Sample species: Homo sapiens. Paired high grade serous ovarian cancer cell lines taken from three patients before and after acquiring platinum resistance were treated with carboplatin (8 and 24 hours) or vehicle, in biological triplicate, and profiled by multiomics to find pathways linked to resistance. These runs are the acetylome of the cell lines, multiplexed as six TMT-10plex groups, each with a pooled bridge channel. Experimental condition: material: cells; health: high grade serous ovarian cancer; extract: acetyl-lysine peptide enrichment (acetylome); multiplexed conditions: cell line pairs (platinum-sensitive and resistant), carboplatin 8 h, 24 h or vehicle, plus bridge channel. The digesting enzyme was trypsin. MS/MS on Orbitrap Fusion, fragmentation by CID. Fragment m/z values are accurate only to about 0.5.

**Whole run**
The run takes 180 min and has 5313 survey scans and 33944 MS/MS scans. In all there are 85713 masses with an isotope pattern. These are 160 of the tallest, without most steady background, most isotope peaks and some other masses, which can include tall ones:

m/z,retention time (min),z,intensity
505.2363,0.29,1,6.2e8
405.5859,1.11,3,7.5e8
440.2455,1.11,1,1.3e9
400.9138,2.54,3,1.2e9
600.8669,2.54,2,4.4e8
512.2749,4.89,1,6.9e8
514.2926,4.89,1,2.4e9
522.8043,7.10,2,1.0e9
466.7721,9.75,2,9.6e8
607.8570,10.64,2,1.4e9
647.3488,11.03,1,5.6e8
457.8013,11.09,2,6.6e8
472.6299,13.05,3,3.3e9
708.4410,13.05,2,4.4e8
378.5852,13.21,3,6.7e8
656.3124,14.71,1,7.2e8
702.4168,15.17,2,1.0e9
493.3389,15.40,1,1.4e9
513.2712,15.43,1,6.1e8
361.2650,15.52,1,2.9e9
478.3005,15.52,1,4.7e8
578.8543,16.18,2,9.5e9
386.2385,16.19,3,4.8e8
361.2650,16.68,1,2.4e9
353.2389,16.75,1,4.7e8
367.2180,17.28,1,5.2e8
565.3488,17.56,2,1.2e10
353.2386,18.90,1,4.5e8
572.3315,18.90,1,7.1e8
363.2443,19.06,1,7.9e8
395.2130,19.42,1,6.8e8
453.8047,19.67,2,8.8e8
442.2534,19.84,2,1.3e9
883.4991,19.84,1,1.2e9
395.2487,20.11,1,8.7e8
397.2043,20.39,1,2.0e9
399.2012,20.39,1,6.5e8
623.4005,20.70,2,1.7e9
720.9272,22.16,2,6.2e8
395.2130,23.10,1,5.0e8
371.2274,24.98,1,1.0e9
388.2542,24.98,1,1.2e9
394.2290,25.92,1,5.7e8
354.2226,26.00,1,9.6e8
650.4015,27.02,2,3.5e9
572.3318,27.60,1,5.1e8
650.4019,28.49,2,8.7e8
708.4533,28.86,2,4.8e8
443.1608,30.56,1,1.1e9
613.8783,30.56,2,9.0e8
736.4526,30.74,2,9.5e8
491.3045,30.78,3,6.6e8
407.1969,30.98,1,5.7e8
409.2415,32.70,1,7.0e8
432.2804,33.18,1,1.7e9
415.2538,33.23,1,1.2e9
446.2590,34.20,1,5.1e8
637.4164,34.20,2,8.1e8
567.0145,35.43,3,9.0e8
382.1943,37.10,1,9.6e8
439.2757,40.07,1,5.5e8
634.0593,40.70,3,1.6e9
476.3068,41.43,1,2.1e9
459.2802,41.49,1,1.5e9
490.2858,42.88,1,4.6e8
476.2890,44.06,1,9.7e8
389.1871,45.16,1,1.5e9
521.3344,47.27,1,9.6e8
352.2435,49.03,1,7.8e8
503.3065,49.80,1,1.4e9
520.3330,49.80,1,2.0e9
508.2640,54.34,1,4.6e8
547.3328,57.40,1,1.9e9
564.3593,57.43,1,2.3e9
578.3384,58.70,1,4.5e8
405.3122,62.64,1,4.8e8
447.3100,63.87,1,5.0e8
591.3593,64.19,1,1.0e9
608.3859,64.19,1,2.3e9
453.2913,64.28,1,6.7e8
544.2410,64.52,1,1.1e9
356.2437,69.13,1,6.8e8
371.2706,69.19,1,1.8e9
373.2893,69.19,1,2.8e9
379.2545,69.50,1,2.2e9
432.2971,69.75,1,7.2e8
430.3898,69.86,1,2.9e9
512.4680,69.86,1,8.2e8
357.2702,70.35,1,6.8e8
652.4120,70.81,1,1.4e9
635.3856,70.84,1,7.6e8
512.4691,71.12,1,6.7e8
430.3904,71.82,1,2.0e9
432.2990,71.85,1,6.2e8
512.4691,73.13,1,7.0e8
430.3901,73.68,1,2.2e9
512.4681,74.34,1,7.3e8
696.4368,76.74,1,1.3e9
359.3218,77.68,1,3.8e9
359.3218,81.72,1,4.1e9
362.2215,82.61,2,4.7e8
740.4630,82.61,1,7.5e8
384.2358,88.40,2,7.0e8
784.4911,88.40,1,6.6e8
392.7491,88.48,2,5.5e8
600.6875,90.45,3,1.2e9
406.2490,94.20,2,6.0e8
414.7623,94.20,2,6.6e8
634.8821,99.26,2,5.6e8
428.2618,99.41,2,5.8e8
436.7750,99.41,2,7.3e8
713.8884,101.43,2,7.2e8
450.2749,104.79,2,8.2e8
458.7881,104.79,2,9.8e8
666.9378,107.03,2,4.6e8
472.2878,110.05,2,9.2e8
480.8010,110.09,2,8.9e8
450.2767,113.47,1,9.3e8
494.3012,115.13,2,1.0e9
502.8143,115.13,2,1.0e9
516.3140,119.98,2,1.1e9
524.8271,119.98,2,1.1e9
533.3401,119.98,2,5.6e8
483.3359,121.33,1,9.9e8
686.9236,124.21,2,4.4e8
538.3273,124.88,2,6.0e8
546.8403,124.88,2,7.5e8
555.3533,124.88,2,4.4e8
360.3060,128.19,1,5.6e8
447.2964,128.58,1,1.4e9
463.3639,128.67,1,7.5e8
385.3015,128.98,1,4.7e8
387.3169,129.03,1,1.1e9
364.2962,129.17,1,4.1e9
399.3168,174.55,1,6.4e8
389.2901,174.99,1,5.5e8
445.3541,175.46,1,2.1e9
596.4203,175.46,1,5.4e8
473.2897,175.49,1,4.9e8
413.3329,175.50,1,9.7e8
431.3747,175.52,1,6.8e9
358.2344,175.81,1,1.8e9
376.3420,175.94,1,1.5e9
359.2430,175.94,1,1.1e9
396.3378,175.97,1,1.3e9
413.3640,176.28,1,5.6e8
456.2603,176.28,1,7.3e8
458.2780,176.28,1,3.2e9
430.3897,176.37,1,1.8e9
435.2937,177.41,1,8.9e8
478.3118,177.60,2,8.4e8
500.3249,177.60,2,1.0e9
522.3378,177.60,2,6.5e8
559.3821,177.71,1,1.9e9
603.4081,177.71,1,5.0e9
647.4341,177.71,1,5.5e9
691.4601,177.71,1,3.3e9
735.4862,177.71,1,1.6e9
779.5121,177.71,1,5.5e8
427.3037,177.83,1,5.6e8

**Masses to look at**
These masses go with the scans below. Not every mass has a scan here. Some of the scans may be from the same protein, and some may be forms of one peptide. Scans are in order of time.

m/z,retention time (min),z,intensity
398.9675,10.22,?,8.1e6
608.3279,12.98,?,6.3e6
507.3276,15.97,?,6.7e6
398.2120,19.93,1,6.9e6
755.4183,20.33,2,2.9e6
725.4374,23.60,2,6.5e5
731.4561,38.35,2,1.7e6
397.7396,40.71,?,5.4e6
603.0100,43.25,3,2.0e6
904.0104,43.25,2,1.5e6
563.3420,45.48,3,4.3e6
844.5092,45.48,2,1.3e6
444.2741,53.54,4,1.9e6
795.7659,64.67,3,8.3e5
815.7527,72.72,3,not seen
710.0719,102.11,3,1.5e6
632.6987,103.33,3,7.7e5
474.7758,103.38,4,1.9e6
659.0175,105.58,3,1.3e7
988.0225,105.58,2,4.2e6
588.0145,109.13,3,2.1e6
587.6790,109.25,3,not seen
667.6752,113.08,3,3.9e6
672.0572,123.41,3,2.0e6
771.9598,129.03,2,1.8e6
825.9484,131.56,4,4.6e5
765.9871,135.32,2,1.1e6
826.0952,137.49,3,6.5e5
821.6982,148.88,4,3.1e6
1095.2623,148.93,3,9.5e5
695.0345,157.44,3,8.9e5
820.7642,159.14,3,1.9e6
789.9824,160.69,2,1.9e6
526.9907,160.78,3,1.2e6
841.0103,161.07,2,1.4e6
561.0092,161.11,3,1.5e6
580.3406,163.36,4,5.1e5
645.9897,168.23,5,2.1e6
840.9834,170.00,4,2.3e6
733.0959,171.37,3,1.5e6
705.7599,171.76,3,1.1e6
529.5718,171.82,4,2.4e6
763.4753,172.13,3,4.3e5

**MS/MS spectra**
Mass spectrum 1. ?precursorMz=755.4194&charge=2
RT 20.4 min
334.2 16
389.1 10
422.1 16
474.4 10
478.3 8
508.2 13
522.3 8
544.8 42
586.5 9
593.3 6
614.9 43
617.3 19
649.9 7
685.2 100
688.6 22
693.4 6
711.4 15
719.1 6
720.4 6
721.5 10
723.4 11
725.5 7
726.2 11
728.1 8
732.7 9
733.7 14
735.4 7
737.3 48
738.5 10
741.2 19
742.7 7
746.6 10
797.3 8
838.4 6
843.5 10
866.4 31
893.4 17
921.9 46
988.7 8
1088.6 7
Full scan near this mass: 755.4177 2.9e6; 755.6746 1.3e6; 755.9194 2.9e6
Fragment matches:
y3	617.3
y4	732.7
y7	988.7
b2	522.3
b3	593.3
b4	721.5
b6	893.4
a4	693.4
p-H2O^2+	746.6
Candidate sequences:
- [TMT6plex]-YEAQGDK[Acetyl]AK[TMT6plex] | 0.90

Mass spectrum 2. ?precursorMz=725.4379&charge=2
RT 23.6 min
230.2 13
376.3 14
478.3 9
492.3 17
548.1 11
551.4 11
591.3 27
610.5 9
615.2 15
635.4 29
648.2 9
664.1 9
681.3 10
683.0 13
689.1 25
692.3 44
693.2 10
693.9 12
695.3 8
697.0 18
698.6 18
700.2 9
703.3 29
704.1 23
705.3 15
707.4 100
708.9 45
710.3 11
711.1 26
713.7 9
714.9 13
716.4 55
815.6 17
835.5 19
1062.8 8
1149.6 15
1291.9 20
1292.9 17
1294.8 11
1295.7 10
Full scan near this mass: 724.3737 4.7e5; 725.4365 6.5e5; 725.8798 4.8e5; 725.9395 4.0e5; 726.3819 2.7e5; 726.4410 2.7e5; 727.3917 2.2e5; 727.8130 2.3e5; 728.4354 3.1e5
Fragment matches:
y1	376.3
y4	635.4
y6	835.5
y8	1062.8
y9	1149.6
b4	615.2
b6	815.6
Candidate sequences:
- [TMT6plex]-ASGK[Acetyl]TVSTAK[TMT6plex] | 0.99

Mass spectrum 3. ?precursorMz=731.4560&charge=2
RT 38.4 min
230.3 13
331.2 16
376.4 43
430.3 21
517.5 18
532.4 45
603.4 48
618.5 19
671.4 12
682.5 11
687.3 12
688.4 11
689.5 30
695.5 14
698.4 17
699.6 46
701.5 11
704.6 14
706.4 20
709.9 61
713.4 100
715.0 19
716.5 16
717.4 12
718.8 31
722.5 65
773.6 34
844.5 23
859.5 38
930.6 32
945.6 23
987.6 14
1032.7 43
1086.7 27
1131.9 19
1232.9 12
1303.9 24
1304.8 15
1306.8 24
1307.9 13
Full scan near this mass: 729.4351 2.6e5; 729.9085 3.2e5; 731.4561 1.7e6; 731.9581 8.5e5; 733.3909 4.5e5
Fragment matches:
y1	376.4
y3	532.4
y4	603.4
y5	773.6
y6	844.5
y7	945.6
y8	1032.7
y9	1131.9
b1	331.2
b2	430.3
b3	517.5
b4	618.5
b5	689.5
b6	859.5
b7	930.6
b8	987.6
b9	1086.7
b5-H2O	671.4
p-H2O^2+	722.5
Candidate sequences:
- [TMT6plex]-TVSTAK[Acetyl]AGVK[TMT6plex] | 0.99

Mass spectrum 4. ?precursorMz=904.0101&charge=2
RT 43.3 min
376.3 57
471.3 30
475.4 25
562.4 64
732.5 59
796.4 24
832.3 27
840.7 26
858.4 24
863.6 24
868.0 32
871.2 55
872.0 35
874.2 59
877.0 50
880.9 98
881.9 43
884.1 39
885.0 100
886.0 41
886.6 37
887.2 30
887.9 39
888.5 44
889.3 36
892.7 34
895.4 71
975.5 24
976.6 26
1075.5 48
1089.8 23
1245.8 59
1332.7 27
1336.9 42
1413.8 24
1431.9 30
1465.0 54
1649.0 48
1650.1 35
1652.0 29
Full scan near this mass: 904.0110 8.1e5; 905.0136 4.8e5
Fragment matches:
y1	376.3
y2	475.4
y3	562.4
y4	732.5
y6	888.5
y7	975.5
y8	1089.8
y10	1336.9
y11	1465.0
b2	471.3
b5	832.3
b7	976.6
b8	1075.5
b9	1245.8
b10	1332.7
b11	1431.9
b11-H2O	1413.8
p-H2O^2+	895.4
Candidate sequences:
- [TMT6plex]-IQSC[Carbamidomethyl]NSGVK[Acetyl]SVK[TMT6plex] | 0.99

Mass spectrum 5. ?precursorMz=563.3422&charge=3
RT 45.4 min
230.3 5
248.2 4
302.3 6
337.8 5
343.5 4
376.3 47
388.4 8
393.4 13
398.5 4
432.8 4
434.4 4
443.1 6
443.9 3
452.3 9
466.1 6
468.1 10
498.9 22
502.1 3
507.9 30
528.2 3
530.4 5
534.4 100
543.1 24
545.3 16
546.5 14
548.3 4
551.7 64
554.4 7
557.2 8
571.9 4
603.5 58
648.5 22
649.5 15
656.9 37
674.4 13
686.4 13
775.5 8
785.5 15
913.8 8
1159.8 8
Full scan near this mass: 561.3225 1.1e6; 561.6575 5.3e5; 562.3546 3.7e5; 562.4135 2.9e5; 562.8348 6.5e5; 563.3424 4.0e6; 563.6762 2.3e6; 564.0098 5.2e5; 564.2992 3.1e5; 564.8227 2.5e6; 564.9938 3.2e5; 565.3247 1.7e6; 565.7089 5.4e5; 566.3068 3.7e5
Fragment matches:
y1	376.3
y2	546.5
y3	603.5
y4	674.4
y4^2+	337.8
y5	775.5
y5^2+	388.4
y6^2+	452.3
y7^2+	502.1
y12^3+	468.1
b6	686.4
b7	785.5
b7^2+	393.4
b8	913.8
b9^2+	507.9
b11^2+	571.9
b12^2+	656.9
b9-H2O^2+	498.9
b10-H2O^2+	534.4
a4	530.4
Candidate sequences:
- [TMT6plex]-GISAGAVQTAGK[Acetyl]K[TMT6plex] | 0.99

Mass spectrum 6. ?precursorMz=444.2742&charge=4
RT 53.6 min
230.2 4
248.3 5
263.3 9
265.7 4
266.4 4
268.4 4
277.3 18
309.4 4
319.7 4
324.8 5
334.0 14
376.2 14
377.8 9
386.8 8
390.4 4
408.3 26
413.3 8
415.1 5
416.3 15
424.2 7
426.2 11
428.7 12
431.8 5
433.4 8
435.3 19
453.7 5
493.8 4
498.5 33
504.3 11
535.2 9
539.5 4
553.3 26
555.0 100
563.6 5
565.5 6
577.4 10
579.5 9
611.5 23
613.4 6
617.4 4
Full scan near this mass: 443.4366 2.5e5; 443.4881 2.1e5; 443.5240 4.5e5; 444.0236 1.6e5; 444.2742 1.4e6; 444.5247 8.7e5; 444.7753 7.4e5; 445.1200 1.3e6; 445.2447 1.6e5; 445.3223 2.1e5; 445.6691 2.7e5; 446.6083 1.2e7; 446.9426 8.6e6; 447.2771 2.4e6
Fragment matches:
y1	376.2
y2	504.3
y3	617.4
y4^2+	377.8
y5^2+	413.3
y6^2+	498.5
y7^2+	555.0
y8^2+	611.5
b2	416.3
b3	553.3
b3^2+	277.3
b4^2+	334.0
b5^2+	390.4
b8^2+	579.5
b3-H2O	535.2
Candidate sequences:
- [TMT6plex]-ADHLLK[Acetyl]AHLQK[TMT6plex] | 0.99

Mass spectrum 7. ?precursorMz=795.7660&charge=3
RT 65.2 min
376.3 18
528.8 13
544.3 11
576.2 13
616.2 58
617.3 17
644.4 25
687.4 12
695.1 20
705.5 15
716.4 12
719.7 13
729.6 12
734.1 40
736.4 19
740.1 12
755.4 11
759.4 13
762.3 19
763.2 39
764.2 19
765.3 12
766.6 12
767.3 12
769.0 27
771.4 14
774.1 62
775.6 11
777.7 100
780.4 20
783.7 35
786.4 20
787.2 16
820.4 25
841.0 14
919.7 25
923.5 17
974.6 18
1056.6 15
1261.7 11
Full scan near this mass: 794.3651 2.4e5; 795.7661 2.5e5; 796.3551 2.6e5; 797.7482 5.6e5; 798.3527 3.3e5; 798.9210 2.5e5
Fragment matches:
y1	376.3
y3	576.2
y4	705.5
y5	820.4
y6	919.7
y7	1056.6
y7^2+	528.8
b11^2+	734.1
b12^2+	783.7
b13^2+	841.0
y4-H2O	687.4
Candidate sequences:
- [TMT6plex]-ANSK[Acetyl]QPAFTIHVDEAEK[TMT6plex] | 0.90

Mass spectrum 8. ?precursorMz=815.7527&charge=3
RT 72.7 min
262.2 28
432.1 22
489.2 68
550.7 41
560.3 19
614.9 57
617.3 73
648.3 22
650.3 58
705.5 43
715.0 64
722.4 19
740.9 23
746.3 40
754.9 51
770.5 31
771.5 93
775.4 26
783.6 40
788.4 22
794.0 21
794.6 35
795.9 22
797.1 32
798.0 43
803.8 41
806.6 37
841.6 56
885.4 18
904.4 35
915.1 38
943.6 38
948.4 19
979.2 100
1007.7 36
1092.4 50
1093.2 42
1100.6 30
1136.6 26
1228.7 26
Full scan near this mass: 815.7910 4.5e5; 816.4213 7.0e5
Fragment matches:
y2	262.2
y3	432.1
y4	489.2
y5	560.3
y6	617.3
y7	746.3
y9	904.4
y17^2+	794.6
b6	770.5
b10	1100.6
b12	1228.7
b12^2+	614.9
b13^2+	650.3
b14^2+	715.0
b15^2+	771.5
b18^2+	915.1
b19^2+	943.6
b20^2+	979.2
b21^2+	1007.7
b22^2+	1092.4
b23^2+	1136.6
b17-H2O^2+	841.6
Candidate sequences:
- [TMT6plex]-GPADSLSTAAGAAELSAEGAGK[Acetyl]SR | 0.99

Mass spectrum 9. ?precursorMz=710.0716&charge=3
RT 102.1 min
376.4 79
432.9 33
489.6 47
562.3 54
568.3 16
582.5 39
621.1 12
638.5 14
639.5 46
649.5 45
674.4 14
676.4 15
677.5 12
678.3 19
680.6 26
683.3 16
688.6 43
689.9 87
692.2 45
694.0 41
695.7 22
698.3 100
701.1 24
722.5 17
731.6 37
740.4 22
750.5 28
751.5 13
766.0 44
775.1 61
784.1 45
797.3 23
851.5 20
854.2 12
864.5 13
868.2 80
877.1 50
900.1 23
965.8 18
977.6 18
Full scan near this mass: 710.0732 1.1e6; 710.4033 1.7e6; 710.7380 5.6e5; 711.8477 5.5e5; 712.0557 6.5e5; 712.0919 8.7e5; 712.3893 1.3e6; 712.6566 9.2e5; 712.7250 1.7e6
Fragment matches:
y1	376.4
y2	562.3
y3	649.5
y4	750.5
y5	851.5
y6	965.8
b4	638.5
b6	864.5
b6^2+	432.9
b7	977.6
b7^2+	489.6
b8^2+	582.5
b9^2+	639.5
b11^2+	740.4
b12^2+	784.1
b13^2+	877.1
Candidate sequences:
- [TMT6plex]-EHAAIILWNTTSWK[TMT6plex] | 0.99

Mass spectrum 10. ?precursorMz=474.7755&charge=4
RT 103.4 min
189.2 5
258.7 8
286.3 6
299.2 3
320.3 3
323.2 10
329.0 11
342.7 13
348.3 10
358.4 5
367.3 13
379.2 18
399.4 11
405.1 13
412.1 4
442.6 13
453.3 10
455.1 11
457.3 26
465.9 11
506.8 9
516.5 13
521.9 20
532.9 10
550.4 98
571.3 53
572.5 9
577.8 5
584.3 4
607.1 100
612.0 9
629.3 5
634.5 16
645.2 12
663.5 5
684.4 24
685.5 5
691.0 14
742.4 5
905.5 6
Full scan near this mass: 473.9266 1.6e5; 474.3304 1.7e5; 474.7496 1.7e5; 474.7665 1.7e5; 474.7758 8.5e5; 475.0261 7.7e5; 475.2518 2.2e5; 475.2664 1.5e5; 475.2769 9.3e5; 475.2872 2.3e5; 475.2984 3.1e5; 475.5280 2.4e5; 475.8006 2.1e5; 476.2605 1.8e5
Fragment matches:
y3	379.2
y4	516.5
y4^2+	258.7
y5	629.3
y6	742.4
y7	905.5
y7^2+	453.3
y8^2+	521.9
y8^3+	348.3
y9^2+	550.4
y9^3+	367.3
y10^2+	607.1
y10^3+	405.1
y11^2+	663.5
y11^3+	442.6
b2	457.3
b3	571.3
b3^2+	286.3
b4	684.4
b8^2+	577.8
b9^2+	634.5
b10^2+	691.0
b11^3+	506.8
b5^2+ or y10-NH3^3+	399.4
b4 isotope	685.5
Candidate sequences:
- [TMT6plex]-VQNLLGHYLIHGFR | 0.99

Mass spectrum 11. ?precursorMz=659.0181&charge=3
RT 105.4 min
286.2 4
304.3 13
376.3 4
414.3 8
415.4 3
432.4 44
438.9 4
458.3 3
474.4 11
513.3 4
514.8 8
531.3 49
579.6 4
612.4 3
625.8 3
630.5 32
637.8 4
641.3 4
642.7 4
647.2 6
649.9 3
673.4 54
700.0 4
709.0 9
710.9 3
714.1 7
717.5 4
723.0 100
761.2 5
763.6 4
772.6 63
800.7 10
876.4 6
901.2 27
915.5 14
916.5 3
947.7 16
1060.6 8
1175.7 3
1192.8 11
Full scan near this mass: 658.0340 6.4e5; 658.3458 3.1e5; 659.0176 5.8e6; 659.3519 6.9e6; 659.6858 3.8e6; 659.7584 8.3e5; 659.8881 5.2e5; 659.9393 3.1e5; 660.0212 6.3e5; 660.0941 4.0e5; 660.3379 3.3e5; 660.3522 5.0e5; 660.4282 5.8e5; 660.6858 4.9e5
Fragment matches:
y2	304.3
y3	432.4
y4	531.3
y6	800.7
y7	915.5
y7^2+	458.3
y8^2+	514.8
b6	876.4
b7	947.7
b7^2+	474.4
b8	1060.6
b9	1175.7
b11^2+	723.0
b12^2+	772.6
b14^2+	901.2
y2-H2O	286.2
y3-H2O	414.3
y4-H2O	513.3
b9-H2O^2+	579.6
b11-H2O^2+	714.1
b12-H2O^2+	763.6
y5 or b4	630.5
y11^2+ or b10^2+	673.4
y7 isotope	916.5
Candidate sequences:
- [TMT6plex]-VVDSMDALDK[Acetyl]VVQER | 0.99

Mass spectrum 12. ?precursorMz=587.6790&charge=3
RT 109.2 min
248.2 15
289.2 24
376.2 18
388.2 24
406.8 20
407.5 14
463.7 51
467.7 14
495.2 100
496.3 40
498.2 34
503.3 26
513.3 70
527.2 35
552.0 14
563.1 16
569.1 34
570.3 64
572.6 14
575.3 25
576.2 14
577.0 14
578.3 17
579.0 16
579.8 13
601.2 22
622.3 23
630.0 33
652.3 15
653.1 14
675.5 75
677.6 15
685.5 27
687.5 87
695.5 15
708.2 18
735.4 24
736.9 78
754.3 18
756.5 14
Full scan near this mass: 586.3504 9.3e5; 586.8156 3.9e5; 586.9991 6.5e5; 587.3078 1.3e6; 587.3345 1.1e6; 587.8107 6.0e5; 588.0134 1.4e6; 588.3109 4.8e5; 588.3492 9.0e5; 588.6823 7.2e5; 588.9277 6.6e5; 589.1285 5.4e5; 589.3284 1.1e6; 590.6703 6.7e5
Fragment matches:
y3	289.2
y4	388.2
y6	601.2
y8^2+	467.7
y9^2+	503.3
b3	570.3
b5	756.5
b10^2+	687.5
b11^2+	736.9
Candidate sequences:
- [TMT6plex]-NLLSVAYK[Acetyl]NVVGGR | 0.99

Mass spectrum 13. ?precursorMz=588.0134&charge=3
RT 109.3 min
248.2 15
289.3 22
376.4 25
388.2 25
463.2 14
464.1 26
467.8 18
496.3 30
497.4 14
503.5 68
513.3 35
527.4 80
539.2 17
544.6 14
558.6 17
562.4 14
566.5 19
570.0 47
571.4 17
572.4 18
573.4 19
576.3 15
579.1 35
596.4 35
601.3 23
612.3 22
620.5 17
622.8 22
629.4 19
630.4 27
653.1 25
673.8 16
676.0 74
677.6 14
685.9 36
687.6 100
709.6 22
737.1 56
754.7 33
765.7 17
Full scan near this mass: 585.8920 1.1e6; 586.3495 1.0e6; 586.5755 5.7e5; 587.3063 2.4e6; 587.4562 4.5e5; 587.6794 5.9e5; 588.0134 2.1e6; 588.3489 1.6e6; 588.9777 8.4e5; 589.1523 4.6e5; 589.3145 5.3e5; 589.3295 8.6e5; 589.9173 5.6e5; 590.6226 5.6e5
Fragment matches:
y3	289.3
y4	388.2
y6	601.3
y8^2+	467.8
y9^2+	503.5
y11^2+	596.4
y12^2+	653.1
y13^2+	709.6
b10^2+	687.6
b11^2+	737.1
b12^2+	765.7
Candidate sequences:
- [TMT6plex]-NLLSVAYK[Acetyl]NVVGGR via the M+1 peak | 0.98

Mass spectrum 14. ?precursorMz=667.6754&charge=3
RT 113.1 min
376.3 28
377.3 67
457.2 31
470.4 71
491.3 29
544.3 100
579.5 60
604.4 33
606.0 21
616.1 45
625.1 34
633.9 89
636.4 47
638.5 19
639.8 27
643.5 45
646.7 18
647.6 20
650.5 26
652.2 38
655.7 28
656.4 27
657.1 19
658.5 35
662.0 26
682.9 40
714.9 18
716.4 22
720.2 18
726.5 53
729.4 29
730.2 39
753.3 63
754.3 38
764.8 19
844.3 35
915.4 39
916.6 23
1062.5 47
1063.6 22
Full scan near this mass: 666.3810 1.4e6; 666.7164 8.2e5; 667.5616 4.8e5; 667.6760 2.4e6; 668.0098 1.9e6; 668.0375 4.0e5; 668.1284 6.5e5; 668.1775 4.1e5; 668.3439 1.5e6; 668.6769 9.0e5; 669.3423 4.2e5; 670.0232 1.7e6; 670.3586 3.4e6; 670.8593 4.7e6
Fragment matches:
y4	457.2
y5	544.3
y6	730.2
y7	844.3
y8	915.4
y9	1062.5
y10^2+	625.1
b4	753.3
b4^2+	377.3
b5^2+	470.4
b7^2+	579.5
b8^2+	636.4
b9^2+	729.4
p-H2O^3+	662.0
b4 isotope	754.3
y8 isotope	916.6
y9 isotope	1063.6
Candidate sequences:
- [TMT6plex]-C[Carbamidomethyl]ILHWFANWSGPQR | 0.99

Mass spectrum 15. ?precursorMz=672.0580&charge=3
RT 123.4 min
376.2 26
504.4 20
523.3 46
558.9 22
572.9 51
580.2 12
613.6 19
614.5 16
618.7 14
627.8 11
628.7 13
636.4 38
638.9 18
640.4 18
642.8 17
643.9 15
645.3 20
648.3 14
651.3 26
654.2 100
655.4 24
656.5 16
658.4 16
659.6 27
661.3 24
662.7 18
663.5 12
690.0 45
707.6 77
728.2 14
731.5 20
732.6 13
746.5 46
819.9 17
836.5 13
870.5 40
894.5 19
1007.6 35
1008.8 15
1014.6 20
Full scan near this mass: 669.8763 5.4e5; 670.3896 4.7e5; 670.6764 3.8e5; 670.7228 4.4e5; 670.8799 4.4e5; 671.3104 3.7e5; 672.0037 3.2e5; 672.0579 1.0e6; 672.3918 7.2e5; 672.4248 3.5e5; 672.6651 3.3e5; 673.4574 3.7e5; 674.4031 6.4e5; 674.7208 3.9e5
Fragment matches:
y1	376.2
y2	523.3
y3	636.4
y4	707.6
y5	870.5
y11^2+	836.5
b4	731.5
b5	894.5
b7^2+	572.9
b8^2+	654.2
b9^2+	690.0
b10^2+	746.5
b11^2+	819.9
y6^2+ or b6^2+	504.4
y6 or b6	1007.6
b4 isotope	732.6
Candidate sequences:
- [TMT6plex]-LPYQYLHYALFK[TMT6plex] | 0.99

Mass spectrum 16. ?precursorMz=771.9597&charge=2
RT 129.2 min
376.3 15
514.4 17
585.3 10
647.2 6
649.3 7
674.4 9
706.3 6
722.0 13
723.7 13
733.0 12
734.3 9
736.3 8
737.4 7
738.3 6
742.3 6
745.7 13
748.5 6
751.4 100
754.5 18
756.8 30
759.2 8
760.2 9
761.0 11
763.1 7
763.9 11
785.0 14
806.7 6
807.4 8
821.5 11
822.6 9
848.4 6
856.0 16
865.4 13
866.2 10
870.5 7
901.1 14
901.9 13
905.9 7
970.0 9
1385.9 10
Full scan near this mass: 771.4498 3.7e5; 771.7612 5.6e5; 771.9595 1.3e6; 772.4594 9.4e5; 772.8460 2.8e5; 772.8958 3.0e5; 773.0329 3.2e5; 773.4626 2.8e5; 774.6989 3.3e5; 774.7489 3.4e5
Fragment matches:
y1	376.3
y4	674.4
y5	821.5
y3-H2O	585.3
p-H2O^2+	763.1
Candidate sequences:
- [TMT6plex]-MTFLFANLK[TMT6plex] | 0.90

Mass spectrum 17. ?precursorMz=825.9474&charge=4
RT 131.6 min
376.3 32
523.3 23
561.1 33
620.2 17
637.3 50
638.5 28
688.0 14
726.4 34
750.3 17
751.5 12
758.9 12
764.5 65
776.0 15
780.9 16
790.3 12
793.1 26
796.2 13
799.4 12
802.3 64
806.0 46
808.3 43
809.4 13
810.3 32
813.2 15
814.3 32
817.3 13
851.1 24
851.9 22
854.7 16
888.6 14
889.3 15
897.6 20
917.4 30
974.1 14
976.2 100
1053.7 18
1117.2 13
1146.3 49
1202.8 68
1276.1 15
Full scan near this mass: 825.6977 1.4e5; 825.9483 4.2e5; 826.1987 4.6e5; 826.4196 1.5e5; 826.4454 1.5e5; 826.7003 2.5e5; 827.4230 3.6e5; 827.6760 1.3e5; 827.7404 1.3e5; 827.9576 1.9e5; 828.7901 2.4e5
Fragment matches:
y1	376.3
y2	523.3
y3	637.3
y4	750.3
y5	897.6
b14^2+	854.7
b18^2+	1053.7
b20^2+	1146.3
b21^2+	1202.8
b22^2+	1276.1
Candidate sequences:
- [TMT6plex]-TFIGPGGN[Deamidated]M[Oxidation]PGYLRPETAQGIFLNFK[TMT6plex] | 0.35
- [TMT6plex]-TFIGPGGNM[Oxidation]PGYLRPETAQGIFLNFK[TMT6plex] via the M+1 peak | 0.35
A deamidated peptide is hard to tell from a heavier isotope of the unmodified one.

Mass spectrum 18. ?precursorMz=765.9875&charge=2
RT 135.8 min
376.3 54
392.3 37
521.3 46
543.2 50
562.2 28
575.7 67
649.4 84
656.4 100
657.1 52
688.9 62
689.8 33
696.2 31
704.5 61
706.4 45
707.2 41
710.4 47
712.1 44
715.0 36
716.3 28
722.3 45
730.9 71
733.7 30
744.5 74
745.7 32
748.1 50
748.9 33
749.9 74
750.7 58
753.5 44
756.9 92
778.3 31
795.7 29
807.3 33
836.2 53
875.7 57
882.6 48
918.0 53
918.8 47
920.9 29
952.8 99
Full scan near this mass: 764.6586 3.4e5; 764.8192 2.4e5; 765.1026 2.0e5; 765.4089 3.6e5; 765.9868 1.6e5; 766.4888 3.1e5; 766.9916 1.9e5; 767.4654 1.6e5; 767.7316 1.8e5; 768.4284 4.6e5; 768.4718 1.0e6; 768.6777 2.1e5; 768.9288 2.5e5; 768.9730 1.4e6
Fragment matches:
y1	376.3
y2	562.2
y3	649.4
y5	875.7
b3	543.2
b4	656.4
b6	882.6
p-H2O^2+	756.9
Candidate sequences:
- [TMT6plex]-EALLLLSWK[TMT6plex] | 0.99

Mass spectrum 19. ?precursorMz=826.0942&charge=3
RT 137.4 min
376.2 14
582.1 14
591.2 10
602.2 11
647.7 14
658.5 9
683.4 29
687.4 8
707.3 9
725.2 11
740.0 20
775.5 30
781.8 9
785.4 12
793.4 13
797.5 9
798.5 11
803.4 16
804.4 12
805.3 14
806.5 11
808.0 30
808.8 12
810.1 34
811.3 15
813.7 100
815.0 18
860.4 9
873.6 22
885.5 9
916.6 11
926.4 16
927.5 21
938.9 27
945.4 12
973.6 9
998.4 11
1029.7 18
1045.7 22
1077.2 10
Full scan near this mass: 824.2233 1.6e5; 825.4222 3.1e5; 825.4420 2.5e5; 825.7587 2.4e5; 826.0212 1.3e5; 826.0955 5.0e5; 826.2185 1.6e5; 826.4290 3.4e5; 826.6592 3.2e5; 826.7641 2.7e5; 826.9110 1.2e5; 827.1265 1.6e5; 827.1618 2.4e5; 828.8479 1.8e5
Fragment matches:
y4	582.1
y7	927.5
y8	998.4
y18^3+	707.3
b5	860.4
b10^2+	683.4
b11^2+	740.0
b12^2+	775.5
b16^2+	1029.7
b14-H2O^2+	873.6
y16^2+ or b15-H2O^2+	938.9
Candidate sequences:
- [TMT6plex]-QNEQMHALLAIALTMYPM[Oxidation]R | 0.80
- [TMT6plex]-QNEQMHALLAIALTM[Oxidation]YPMR | 0.20
Positional isomers that this scan does not fully resolve.

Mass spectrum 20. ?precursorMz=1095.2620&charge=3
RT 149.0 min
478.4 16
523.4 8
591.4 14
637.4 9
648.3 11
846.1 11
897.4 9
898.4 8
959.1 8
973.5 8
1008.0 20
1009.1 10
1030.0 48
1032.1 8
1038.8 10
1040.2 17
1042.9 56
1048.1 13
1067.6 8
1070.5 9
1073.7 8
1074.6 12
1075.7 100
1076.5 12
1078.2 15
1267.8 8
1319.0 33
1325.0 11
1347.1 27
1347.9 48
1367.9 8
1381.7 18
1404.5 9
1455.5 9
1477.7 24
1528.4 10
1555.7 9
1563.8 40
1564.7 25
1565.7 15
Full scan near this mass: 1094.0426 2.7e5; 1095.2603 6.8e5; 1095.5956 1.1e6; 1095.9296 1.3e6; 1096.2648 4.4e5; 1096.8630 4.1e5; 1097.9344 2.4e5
Fragment matches:
y2	523.4
y3	637.4
y5	897.4
y7	1067.6
y10	1367.9
y22^2+	1319.0
y23^2+	1347.1
y25^2+	1477.7
b2	478.4
b3	591.4
b4	648.3
b8	973.5
b14^2+	846.1
b16^2+	959.1
b22^2+	1267.8
Candidate sequences:
- [TMT6plex]-TFIGPGGNMPGYLRPETAQGIFLNFK[TMT6plex] | 0.99

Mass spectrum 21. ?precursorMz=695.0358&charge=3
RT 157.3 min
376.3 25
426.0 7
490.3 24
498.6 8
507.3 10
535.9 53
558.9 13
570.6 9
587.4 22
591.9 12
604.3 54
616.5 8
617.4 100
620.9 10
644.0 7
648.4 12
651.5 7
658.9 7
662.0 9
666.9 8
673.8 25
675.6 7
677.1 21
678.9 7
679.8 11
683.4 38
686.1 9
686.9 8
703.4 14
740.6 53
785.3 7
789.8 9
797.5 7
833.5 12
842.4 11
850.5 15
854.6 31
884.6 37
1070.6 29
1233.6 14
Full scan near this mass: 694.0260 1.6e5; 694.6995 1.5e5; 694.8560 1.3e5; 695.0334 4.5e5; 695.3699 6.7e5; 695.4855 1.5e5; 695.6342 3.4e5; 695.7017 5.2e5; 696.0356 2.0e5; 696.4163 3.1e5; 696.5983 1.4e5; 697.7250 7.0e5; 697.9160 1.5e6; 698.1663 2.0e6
Fragment matches:
y1	376.3
y2	490.3
y3	604.3
y4	703.4
y5	850.5
y5^2+	426.0
y6^2+	507.3
b5	785.3
b6	884.6
b7	1070.6
b7^2+	535.9
b8	1233.6
b8^2+	617.4
b10^2+	740.6
b11^2+	797.5
b12^2+	854.6
y3-NH3	587.4
y5-NH3	833.5
Candidate sequences:
- [TMT6plex]-YFGGMVWYFVNNK[TMT6plex] | 0.99

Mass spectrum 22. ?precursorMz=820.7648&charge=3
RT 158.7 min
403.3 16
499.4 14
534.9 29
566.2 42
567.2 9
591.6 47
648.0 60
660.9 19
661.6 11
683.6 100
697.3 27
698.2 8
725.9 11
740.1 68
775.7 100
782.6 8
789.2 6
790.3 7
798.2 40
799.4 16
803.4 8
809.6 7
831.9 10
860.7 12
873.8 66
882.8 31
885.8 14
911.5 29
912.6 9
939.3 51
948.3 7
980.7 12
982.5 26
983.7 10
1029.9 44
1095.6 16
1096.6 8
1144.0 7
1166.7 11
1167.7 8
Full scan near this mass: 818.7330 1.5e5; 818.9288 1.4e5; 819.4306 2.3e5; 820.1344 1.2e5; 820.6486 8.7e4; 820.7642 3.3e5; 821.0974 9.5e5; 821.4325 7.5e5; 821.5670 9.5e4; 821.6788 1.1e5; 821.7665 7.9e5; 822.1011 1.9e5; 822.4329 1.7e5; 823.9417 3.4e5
Fragment matches:
y3	403.3
y4	566.2
y5	697.3
y6	798.2
y7	911.5
y8	982.5
y9	1095.6
y10	1166.7
b6^2+	499.4
b7^2+	534.9
b8^2+	591.6
b9^2+	648.0
b10^2+	683.6
b11^2+	740.1
b12^2+	775.7
b13^2+	831.9
b14^2+	882.8
b15^2+	948.3
b16^2+	1029.9
b18^2+	1144.0
b14-H2O^2+	873.8
b15-H2O^2+	939.3
y4 isotope	567.2
y5 isotope	698.2
y6 isotope	799.4
y7 isotope	912.6
y9 isotope	1096.6
y10 isotope	1167.7
Candidate sequences:
- [TMT6plex]-QNEQMHALLAIALTMYPMR | 0.99

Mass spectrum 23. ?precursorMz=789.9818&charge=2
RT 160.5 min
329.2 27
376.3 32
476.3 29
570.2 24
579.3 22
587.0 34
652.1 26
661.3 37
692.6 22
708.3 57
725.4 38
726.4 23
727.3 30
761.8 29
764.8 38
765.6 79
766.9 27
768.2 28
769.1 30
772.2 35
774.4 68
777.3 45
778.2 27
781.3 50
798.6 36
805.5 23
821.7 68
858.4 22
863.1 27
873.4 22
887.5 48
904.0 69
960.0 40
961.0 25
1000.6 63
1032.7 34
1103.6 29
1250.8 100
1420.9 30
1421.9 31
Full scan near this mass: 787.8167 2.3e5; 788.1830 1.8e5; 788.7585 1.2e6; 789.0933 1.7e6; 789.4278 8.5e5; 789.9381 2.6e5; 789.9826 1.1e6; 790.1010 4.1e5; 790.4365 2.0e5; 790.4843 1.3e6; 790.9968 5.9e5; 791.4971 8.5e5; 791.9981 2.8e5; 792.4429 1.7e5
Fragment matches:
y4	579.3
y5	692.6
y6	805.5
y8	1032.7
y9	1103.6
y10	1250.8
b1	329.2
b2	476.3
b4	661.3
b5	774.4
b6	887.5
b7	1000.6
p-H2O^2+	781.3
Candidate sequences:
- [TMT6plex]-VFANILLYIQR | 0.99

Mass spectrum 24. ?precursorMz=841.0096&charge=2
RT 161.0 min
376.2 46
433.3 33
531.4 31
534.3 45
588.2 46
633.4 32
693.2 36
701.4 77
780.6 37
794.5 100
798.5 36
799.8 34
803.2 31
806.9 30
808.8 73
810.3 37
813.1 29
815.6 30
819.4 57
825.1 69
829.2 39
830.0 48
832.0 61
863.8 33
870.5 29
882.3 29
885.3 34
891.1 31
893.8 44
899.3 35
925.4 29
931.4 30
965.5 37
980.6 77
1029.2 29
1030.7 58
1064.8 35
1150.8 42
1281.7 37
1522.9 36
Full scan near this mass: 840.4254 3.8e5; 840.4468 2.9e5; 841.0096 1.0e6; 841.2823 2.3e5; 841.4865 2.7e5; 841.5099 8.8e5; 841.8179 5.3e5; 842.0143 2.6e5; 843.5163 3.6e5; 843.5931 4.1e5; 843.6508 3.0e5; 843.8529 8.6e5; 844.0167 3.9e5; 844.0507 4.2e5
Fragment matches:
y1	376.2
y2	433.3
y3	534.3
y4	633.4
y7	980.6
y9	1150.8
y10	1281.7
b3	531.4
b4	588.2
b5	701.4
p-H2O^2+	832.0
Candidate sequences:
- [TMT6plex]-AVMGIFSLVTGK[TMT6plex] | 0.99

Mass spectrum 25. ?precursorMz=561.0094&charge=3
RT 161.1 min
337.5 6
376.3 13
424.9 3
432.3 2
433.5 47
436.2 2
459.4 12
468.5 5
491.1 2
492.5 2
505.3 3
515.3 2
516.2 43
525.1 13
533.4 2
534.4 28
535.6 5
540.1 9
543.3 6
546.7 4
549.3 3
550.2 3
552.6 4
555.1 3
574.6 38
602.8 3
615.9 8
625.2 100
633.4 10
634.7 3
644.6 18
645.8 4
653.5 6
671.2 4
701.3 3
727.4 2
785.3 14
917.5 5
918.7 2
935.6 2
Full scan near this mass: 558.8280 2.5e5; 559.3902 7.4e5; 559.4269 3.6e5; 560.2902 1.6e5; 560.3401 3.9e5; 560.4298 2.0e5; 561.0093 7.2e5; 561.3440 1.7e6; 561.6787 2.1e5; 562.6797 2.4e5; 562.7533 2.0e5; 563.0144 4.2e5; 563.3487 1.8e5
Same neutral mass as scan 24, in a different charge state and at about the same time. Shared peaks include that scan's b5, y1, y2, y3 and y4.
Fragment matches:
y1	376.3
y2	433.5
y3	534.4
y4	633.4
b5	701.3
b6^2+	424.9
b7	935.6
b7^2+	468.5
b8^2+	525.1
b9^2+	574.6
b10^2+	625.2
b11^2+	653.5
b7-H2O^2+	459.4
b8-H2O^2+	516.2
b11-H2O^2+	644.6
Candidate sequences:
- [TMT6plex]-AVMGIFSLVTGK[TMT6plex] | 0.99

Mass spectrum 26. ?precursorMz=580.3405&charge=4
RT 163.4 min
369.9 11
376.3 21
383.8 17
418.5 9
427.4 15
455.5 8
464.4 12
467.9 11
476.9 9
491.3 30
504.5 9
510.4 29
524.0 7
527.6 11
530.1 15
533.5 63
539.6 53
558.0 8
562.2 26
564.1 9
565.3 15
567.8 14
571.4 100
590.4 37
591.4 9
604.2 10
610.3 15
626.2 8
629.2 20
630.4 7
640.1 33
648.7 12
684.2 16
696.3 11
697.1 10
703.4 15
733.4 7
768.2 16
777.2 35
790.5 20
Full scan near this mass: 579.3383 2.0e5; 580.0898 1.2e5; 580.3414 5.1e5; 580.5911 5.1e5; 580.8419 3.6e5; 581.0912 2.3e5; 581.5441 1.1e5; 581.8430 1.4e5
Fragment matches:
y1	376.3
y2	491.3
y3	590.4
y4	703.4
y5	790.5
y6^2+	464.4
y10^2+	684.2
y11^2+	733.4
y12^2+	777.2
b4^2+	383.8
b5^2+	427.4
b6^2+	476.9
b7^2+	533.5
b9^2+	640.1
b10^2+	696.3
b12^3+	539.6
y3 isotope	591.4
Candidate sequences:
- [TMT6plex]-WNVHSVLNVLHSLVDK[TMT6plex] | 0.99

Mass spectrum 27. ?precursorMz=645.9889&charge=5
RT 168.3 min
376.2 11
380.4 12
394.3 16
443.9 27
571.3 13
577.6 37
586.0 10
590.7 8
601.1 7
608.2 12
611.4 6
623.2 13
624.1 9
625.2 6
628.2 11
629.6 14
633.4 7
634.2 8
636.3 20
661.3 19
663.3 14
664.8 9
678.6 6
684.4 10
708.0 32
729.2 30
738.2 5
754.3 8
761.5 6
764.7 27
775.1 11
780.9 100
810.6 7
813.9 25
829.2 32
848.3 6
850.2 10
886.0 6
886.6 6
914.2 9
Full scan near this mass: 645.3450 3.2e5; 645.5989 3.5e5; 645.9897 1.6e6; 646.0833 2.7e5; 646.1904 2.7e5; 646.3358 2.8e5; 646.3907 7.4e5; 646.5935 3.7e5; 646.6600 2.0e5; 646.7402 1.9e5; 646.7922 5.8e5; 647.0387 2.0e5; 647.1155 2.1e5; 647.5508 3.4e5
Fragment matches:
y5	571.3
y6	684.4
y12^2+	708.0
y13^2+	764.7
y14^2+	829.2
y16^2+	914.2
y18^3+	661.3
y21^3+	780.9
y22^3+	813.9
b3	577.6
b5^2+	394.3
b6	886.6
b6^2+	443.9
b12^2+	729.2
b14^2+	850.2
Candidate sequences:
- [TMT6plex]-IPHPLVPFDGPGLELHRPNLLLGLIIR | 0.90

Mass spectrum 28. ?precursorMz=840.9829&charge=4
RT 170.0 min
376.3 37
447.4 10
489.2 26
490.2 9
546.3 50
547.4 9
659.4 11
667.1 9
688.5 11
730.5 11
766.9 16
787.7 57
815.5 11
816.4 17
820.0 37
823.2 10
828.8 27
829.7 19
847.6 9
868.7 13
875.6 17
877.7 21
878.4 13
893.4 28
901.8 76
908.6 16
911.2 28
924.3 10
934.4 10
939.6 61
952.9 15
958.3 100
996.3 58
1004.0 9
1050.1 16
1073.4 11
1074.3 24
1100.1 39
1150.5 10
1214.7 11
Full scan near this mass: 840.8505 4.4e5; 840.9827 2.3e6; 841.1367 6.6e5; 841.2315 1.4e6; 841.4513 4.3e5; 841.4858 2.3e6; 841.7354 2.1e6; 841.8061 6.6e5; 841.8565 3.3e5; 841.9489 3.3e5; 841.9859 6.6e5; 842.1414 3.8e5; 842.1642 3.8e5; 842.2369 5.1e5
Fragment matches:
y1	376.3
y2	489.2
y3	546.3
y4	659.4
y5	730.5
y7	934.4
y20^3+	766.9
b6	893.4
b6^2+	447.4
b12^2+	787.7
b13^2+	816.4
b18^2+	1050.1
b19^2+	1100.1
b20^2+	1150.5
y2 isotope	490.2
y3 isotope	547.4
Candidate sequences:
- [TMT6plex]-EPPQLVLGLHFLGPNAGEVTQGFALGIK[TMT6plex] | 0.99

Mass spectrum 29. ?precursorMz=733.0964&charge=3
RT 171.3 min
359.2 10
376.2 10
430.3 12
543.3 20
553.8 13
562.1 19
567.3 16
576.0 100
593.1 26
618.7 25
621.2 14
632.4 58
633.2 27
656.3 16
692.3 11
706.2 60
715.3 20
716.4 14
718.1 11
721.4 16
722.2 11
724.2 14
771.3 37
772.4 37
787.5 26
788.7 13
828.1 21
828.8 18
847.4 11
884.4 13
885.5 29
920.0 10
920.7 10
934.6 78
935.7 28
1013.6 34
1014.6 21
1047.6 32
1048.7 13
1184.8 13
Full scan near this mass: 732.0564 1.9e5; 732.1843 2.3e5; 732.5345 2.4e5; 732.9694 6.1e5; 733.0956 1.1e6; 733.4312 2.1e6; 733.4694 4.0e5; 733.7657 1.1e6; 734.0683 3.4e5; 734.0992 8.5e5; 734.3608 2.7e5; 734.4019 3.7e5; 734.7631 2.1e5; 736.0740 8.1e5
Fragment matches:
y3	359.2
y4	430.3
y5	543.3
y6	656.3
y7	787.5
y8	934.6
y9	1047.6
y10	1184.8
y10^2+	593.1
b6	885.5
b7	1013.6
b8^2+	576.0
b9^2+	632.4
b10^2+	706.2
b11^2+	771.3
b12^2+	828.1
b13^2+	884.4
b14^2+	920.0
y7 isotope	788.7
y8 isotope	935.7
b7 isotope	1014.6
y9 isotope	1048.7
Candidate sequences:
- [TMT6plex]-LTSLQLQHLFMILASPR | 0.99

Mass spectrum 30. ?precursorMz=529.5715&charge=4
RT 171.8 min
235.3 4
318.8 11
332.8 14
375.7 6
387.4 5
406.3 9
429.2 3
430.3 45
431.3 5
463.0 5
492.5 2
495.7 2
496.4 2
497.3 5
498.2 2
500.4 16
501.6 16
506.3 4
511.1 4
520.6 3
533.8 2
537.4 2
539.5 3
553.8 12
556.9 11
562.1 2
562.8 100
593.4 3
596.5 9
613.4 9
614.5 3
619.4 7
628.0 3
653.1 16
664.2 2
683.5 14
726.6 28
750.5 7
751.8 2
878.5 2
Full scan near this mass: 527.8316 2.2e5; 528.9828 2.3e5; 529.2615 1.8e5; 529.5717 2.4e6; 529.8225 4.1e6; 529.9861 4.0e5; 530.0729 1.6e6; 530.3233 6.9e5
Fragment matches:
y3	387.4
y4	500.4
y5	613.4
y6	750.5
y6^2+	375.7
y11^2+	653.1
y12^2+	726.6
b2	430.3
b4	664.2
b4^2+	332.8
b5^2+	406.3
b6^2+	463.0
b7^2+	506.3
b9^2+	619.4
b10^2+	683.5
b11^3+	501.6
y14-H2O^3+	556.9
b8-H2O^2+	553.8
b8^2+ or y14^3+	562.8
y10^2+ or y5-NH3	596.5
b2 isotope	431.3
y5 isotope	614.5
Candidate sequences:
- [TMT6plex]-AEPHFLSILQHLLLVR | 0.99

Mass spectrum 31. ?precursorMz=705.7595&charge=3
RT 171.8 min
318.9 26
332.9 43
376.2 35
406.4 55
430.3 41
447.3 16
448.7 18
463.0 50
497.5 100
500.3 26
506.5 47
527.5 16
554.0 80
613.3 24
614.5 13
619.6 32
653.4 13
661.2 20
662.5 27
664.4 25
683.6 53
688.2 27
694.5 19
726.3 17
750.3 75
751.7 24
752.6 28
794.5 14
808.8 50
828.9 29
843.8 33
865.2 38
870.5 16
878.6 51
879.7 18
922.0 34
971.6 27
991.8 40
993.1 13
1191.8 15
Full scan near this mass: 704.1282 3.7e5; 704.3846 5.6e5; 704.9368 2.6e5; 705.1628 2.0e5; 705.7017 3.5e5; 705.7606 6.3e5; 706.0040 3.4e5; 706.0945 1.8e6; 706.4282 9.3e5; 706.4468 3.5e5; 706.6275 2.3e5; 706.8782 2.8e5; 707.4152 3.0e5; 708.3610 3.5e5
The same neutral mass as scan 30, in a different charge state and at about the same time. Recurring here: that scan's b7^2+, b9^2+, b10^2+, y4, y5, y6, y11^2+ and y12^2+.
Fragment matches:
y4	500.3
y5	613.3
y6	750.3
y7	878.6
y8	991.8
y10	1191.8
y11^2+	653.4
y12^2+	726.3
y14^2+	843.8
b2	430.3
b3	527.5
b4	664.4
b4^2+	332.9
b5^2+	406.4
b6^2+	463.0
b7^2+	506.5
b9^2+	619.6
b10^2+	683.6
b12^2+	808.8
b13^2+	865.2
b14^2+	922.0
b15^2+	971.6
b8-H2O^2+	554.0
y7 isotope	879.7
Candidate sequences:
- [TMT6plex]-AEPHFLSILQHLLLVR | 0.99

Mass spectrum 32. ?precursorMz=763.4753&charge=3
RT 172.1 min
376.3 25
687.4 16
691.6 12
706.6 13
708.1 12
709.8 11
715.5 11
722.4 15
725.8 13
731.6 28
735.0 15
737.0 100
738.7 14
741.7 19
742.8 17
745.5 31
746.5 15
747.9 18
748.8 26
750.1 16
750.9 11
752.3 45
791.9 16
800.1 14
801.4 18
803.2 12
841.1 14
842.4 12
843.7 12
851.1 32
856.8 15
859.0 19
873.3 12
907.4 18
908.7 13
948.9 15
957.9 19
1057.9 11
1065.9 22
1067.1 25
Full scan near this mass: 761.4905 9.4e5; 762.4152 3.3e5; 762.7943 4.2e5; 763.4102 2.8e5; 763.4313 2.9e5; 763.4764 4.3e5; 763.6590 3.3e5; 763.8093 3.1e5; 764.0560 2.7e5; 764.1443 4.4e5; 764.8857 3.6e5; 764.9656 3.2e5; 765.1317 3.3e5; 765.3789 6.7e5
Fragment matches:
y1	376.3
y12^2+	803.2
y4-NH3	715.5
Candidate sequences:
- [TMT6plex]-NLNLIFIVLETGRVTK[TMT6plex] | 0.90

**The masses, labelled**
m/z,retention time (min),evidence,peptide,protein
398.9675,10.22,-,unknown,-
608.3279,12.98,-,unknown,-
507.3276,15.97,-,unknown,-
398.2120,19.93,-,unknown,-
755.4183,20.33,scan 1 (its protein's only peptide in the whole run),[TMT6plex]-YEAQGDK[Acetyl]AK[TMT6plex],VPS4B (rests on one peptide)
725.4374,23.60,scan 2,[TMT6plex]-ASGK[Acetyl]TVSTAK[TMT6plex],PHF3
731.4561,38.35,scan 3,[TMT6plex]-TVSTAK[Acetyl]AGVK[TMT6plex],PHF3
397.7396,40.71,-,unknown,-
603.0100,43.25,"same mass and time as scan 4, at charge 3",[TMT6plex]-IQSC[Carbamidomethyl]NSGVK[Acetyl]SVK[TMT6plex],PHF3
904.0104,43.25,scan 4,[TMT6plex]-IQSC[Carbamidomethyl]NSGVK[Acetyl]SVK[TMT6plex],PHF3
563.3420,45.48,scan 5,[TMT6plex]-GISAGAVQTAGK[Acetyl]K[TMT6plex],NOP2
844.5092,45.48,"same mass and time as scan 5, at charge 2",[TMT6plex]-GISAGAVQTAGK[Acetyl]K[TMT6plex],NOP2
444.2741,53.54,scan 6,[TMT6plex]-ADHLLK[Acetyl]AHLQK[TMT6plex],GARS1
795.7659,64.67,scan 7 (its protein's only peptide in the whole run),[TMT6plex]-ANSK[Acetyl]QPAFTIHVDEAEK[TMT6plex],CCNA2 (rests on one peptide)
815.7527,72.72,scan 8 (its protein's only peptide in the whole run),[TMT6plex]-GPADSLSTAAGAAELSAEGAGK[Acetyl]SR,IRF2BP2 (or a close relative) (rests on one peptide)
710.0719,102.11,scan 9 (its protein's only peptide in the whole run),[TMT6plex]-EHAAIILWNTTSWK[TMT6plex],ELP2 (rests on one peptide)
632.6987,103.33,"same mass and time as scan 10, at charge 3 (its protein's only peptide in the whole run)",[TMT6plex]-VQNLLGHYLIHGFR,WDR6 (rests on one peptide)
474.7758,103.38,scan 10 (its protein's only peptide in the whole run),[TMT6plex]-VQNLLGHYLIHGFR,WDR6 (rests on one peptide)
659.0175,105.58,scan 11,[TMT6plex]-VVDSMDALDK[Acetyl]VVQER,MRPL47
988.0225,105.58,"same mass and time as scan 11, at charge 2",[TMT6plex]-VVDSMDALDK[Acetyl]VVQER,MRPL47
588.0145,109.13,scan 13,[TMT6plex]-NLLSVAYK[Acetyl]NVVGGR via the M+1 peak,YWHAQ
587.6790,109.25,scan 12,[TMT6plex]-NLLSVAYK[Acetyl]NVVGGR,YWHAQ
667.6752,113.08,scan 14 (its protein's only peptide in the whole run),[TMT6plex]-C[Carbamidomethyl]ILHWFANWSGPQR,C14orf119 (rests on one peptide)
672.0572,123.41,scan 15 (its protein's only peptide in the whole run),[TMT6plex]-LPYQYLHYALFK[TMT6plex],P3H4 (rests on one peptide)
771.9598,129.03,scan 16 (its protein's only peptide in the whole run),[TMT6plex]-MTFLFANLK[TMT6plex],TBC1D9 (or a close relative) (rests on one peptide)
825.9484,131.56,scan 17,[TMT6plex]-TFIGPGGN[Deamidated]M[Oxidation]PGYLRPETAQGIFLNFK[TMT6plex] (only a guess),"GARS1, if the peptide is right"
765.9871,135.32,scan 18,[TMT6plex]-EALLLLSWK[TMT6plex],DPP9
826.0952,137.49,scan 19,[TMT6plex]-QNEQMHALLAIALTMYPM[Oxidation]R (site uncertain),EIF3L
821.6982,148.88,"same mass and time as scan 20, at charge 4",[TMT6plex]-TFIGPGGNMPGYLRPETAQGIFLNFK[TMT6plex],GARS1
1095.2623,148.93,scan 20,[TMT6plex]-TFIGPGGNMPGYLRPETAQGIFLNFK[TMT6plex],GARS1
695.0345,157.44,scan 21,[TMT6plex]-YFGGMVWYFVNNK[TMT6plex],MRPS22
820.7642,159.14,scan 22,[TMT6plex]-QNEQMHALLAIALTMYPMR,EIF3L
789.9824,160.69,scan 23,[TMT6plex]-VFANILLYIQR,EIF3L
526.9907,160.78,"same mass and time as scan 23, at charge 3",[TMT6plex]-VFANILLYIQR,EIF3L
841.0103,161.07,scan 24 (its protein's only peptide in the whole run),[TMT6plex]-AVMGIFSLVTGK[TMT6plex],NADSYN1 (rests on one peptide)
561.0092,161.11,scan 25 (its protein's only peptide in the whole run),[TMT6plex]-AVMGIFSLVTGK[TMT6plex],NADSYN1 (rests on one peptide)
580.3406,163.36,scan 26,[TMT6plex]-WNVHSVLNVLHSLVDK[TMT6plex],EIF3L
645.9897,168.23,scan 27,[TMT6plex]-IPHPLVPFDGPGLELHRPNLLLGLIIR,PHF3
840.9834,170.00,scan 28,[TMT6plex]-EPPQLVLGLHFLGPNAGEVTQGFALGIK[TMT6plex],TXNRD2
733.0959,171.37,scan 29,[TMT6plex]-LTSLQLQHLFMILASPR,CDK5RAP3
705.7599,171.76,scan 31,[TMT6plex]-AEPHFLSILQHLLLVR,DIAPH1
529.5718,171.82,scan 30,[TMT6plex]-AEPHFLSILQHLLLVR,DIAPH1
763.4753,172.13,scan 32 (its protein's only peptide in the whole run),[TMT6plex]-NLNLIFIVLETGRVTK[TMT6plex],NABP2 (rests on one peptide)

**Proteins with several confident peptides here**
- Scans 2, 3, 4 and 27: 4 peptides of PHD finger protein 3 (PHF3, Q92576). These scans cover residues 161-174, 558-569 and 1322-1348 of its 2039 residues.
- Scans 6 and 20: 2 peptides of Glycine--tRNA ligase (GARS1, P41250). These scans cover residues 214-224 and 284-309 of its 739 residues. Scan 17 may belong here too.
- Scans 19, 22, 23 and 26: 3 peptides of Eukaryotic translation initiation factor 3 subunit L (EIF3L, Q9Y262). These scans cover residues 222-237, 335-345 and 363-381 of its 564 residues.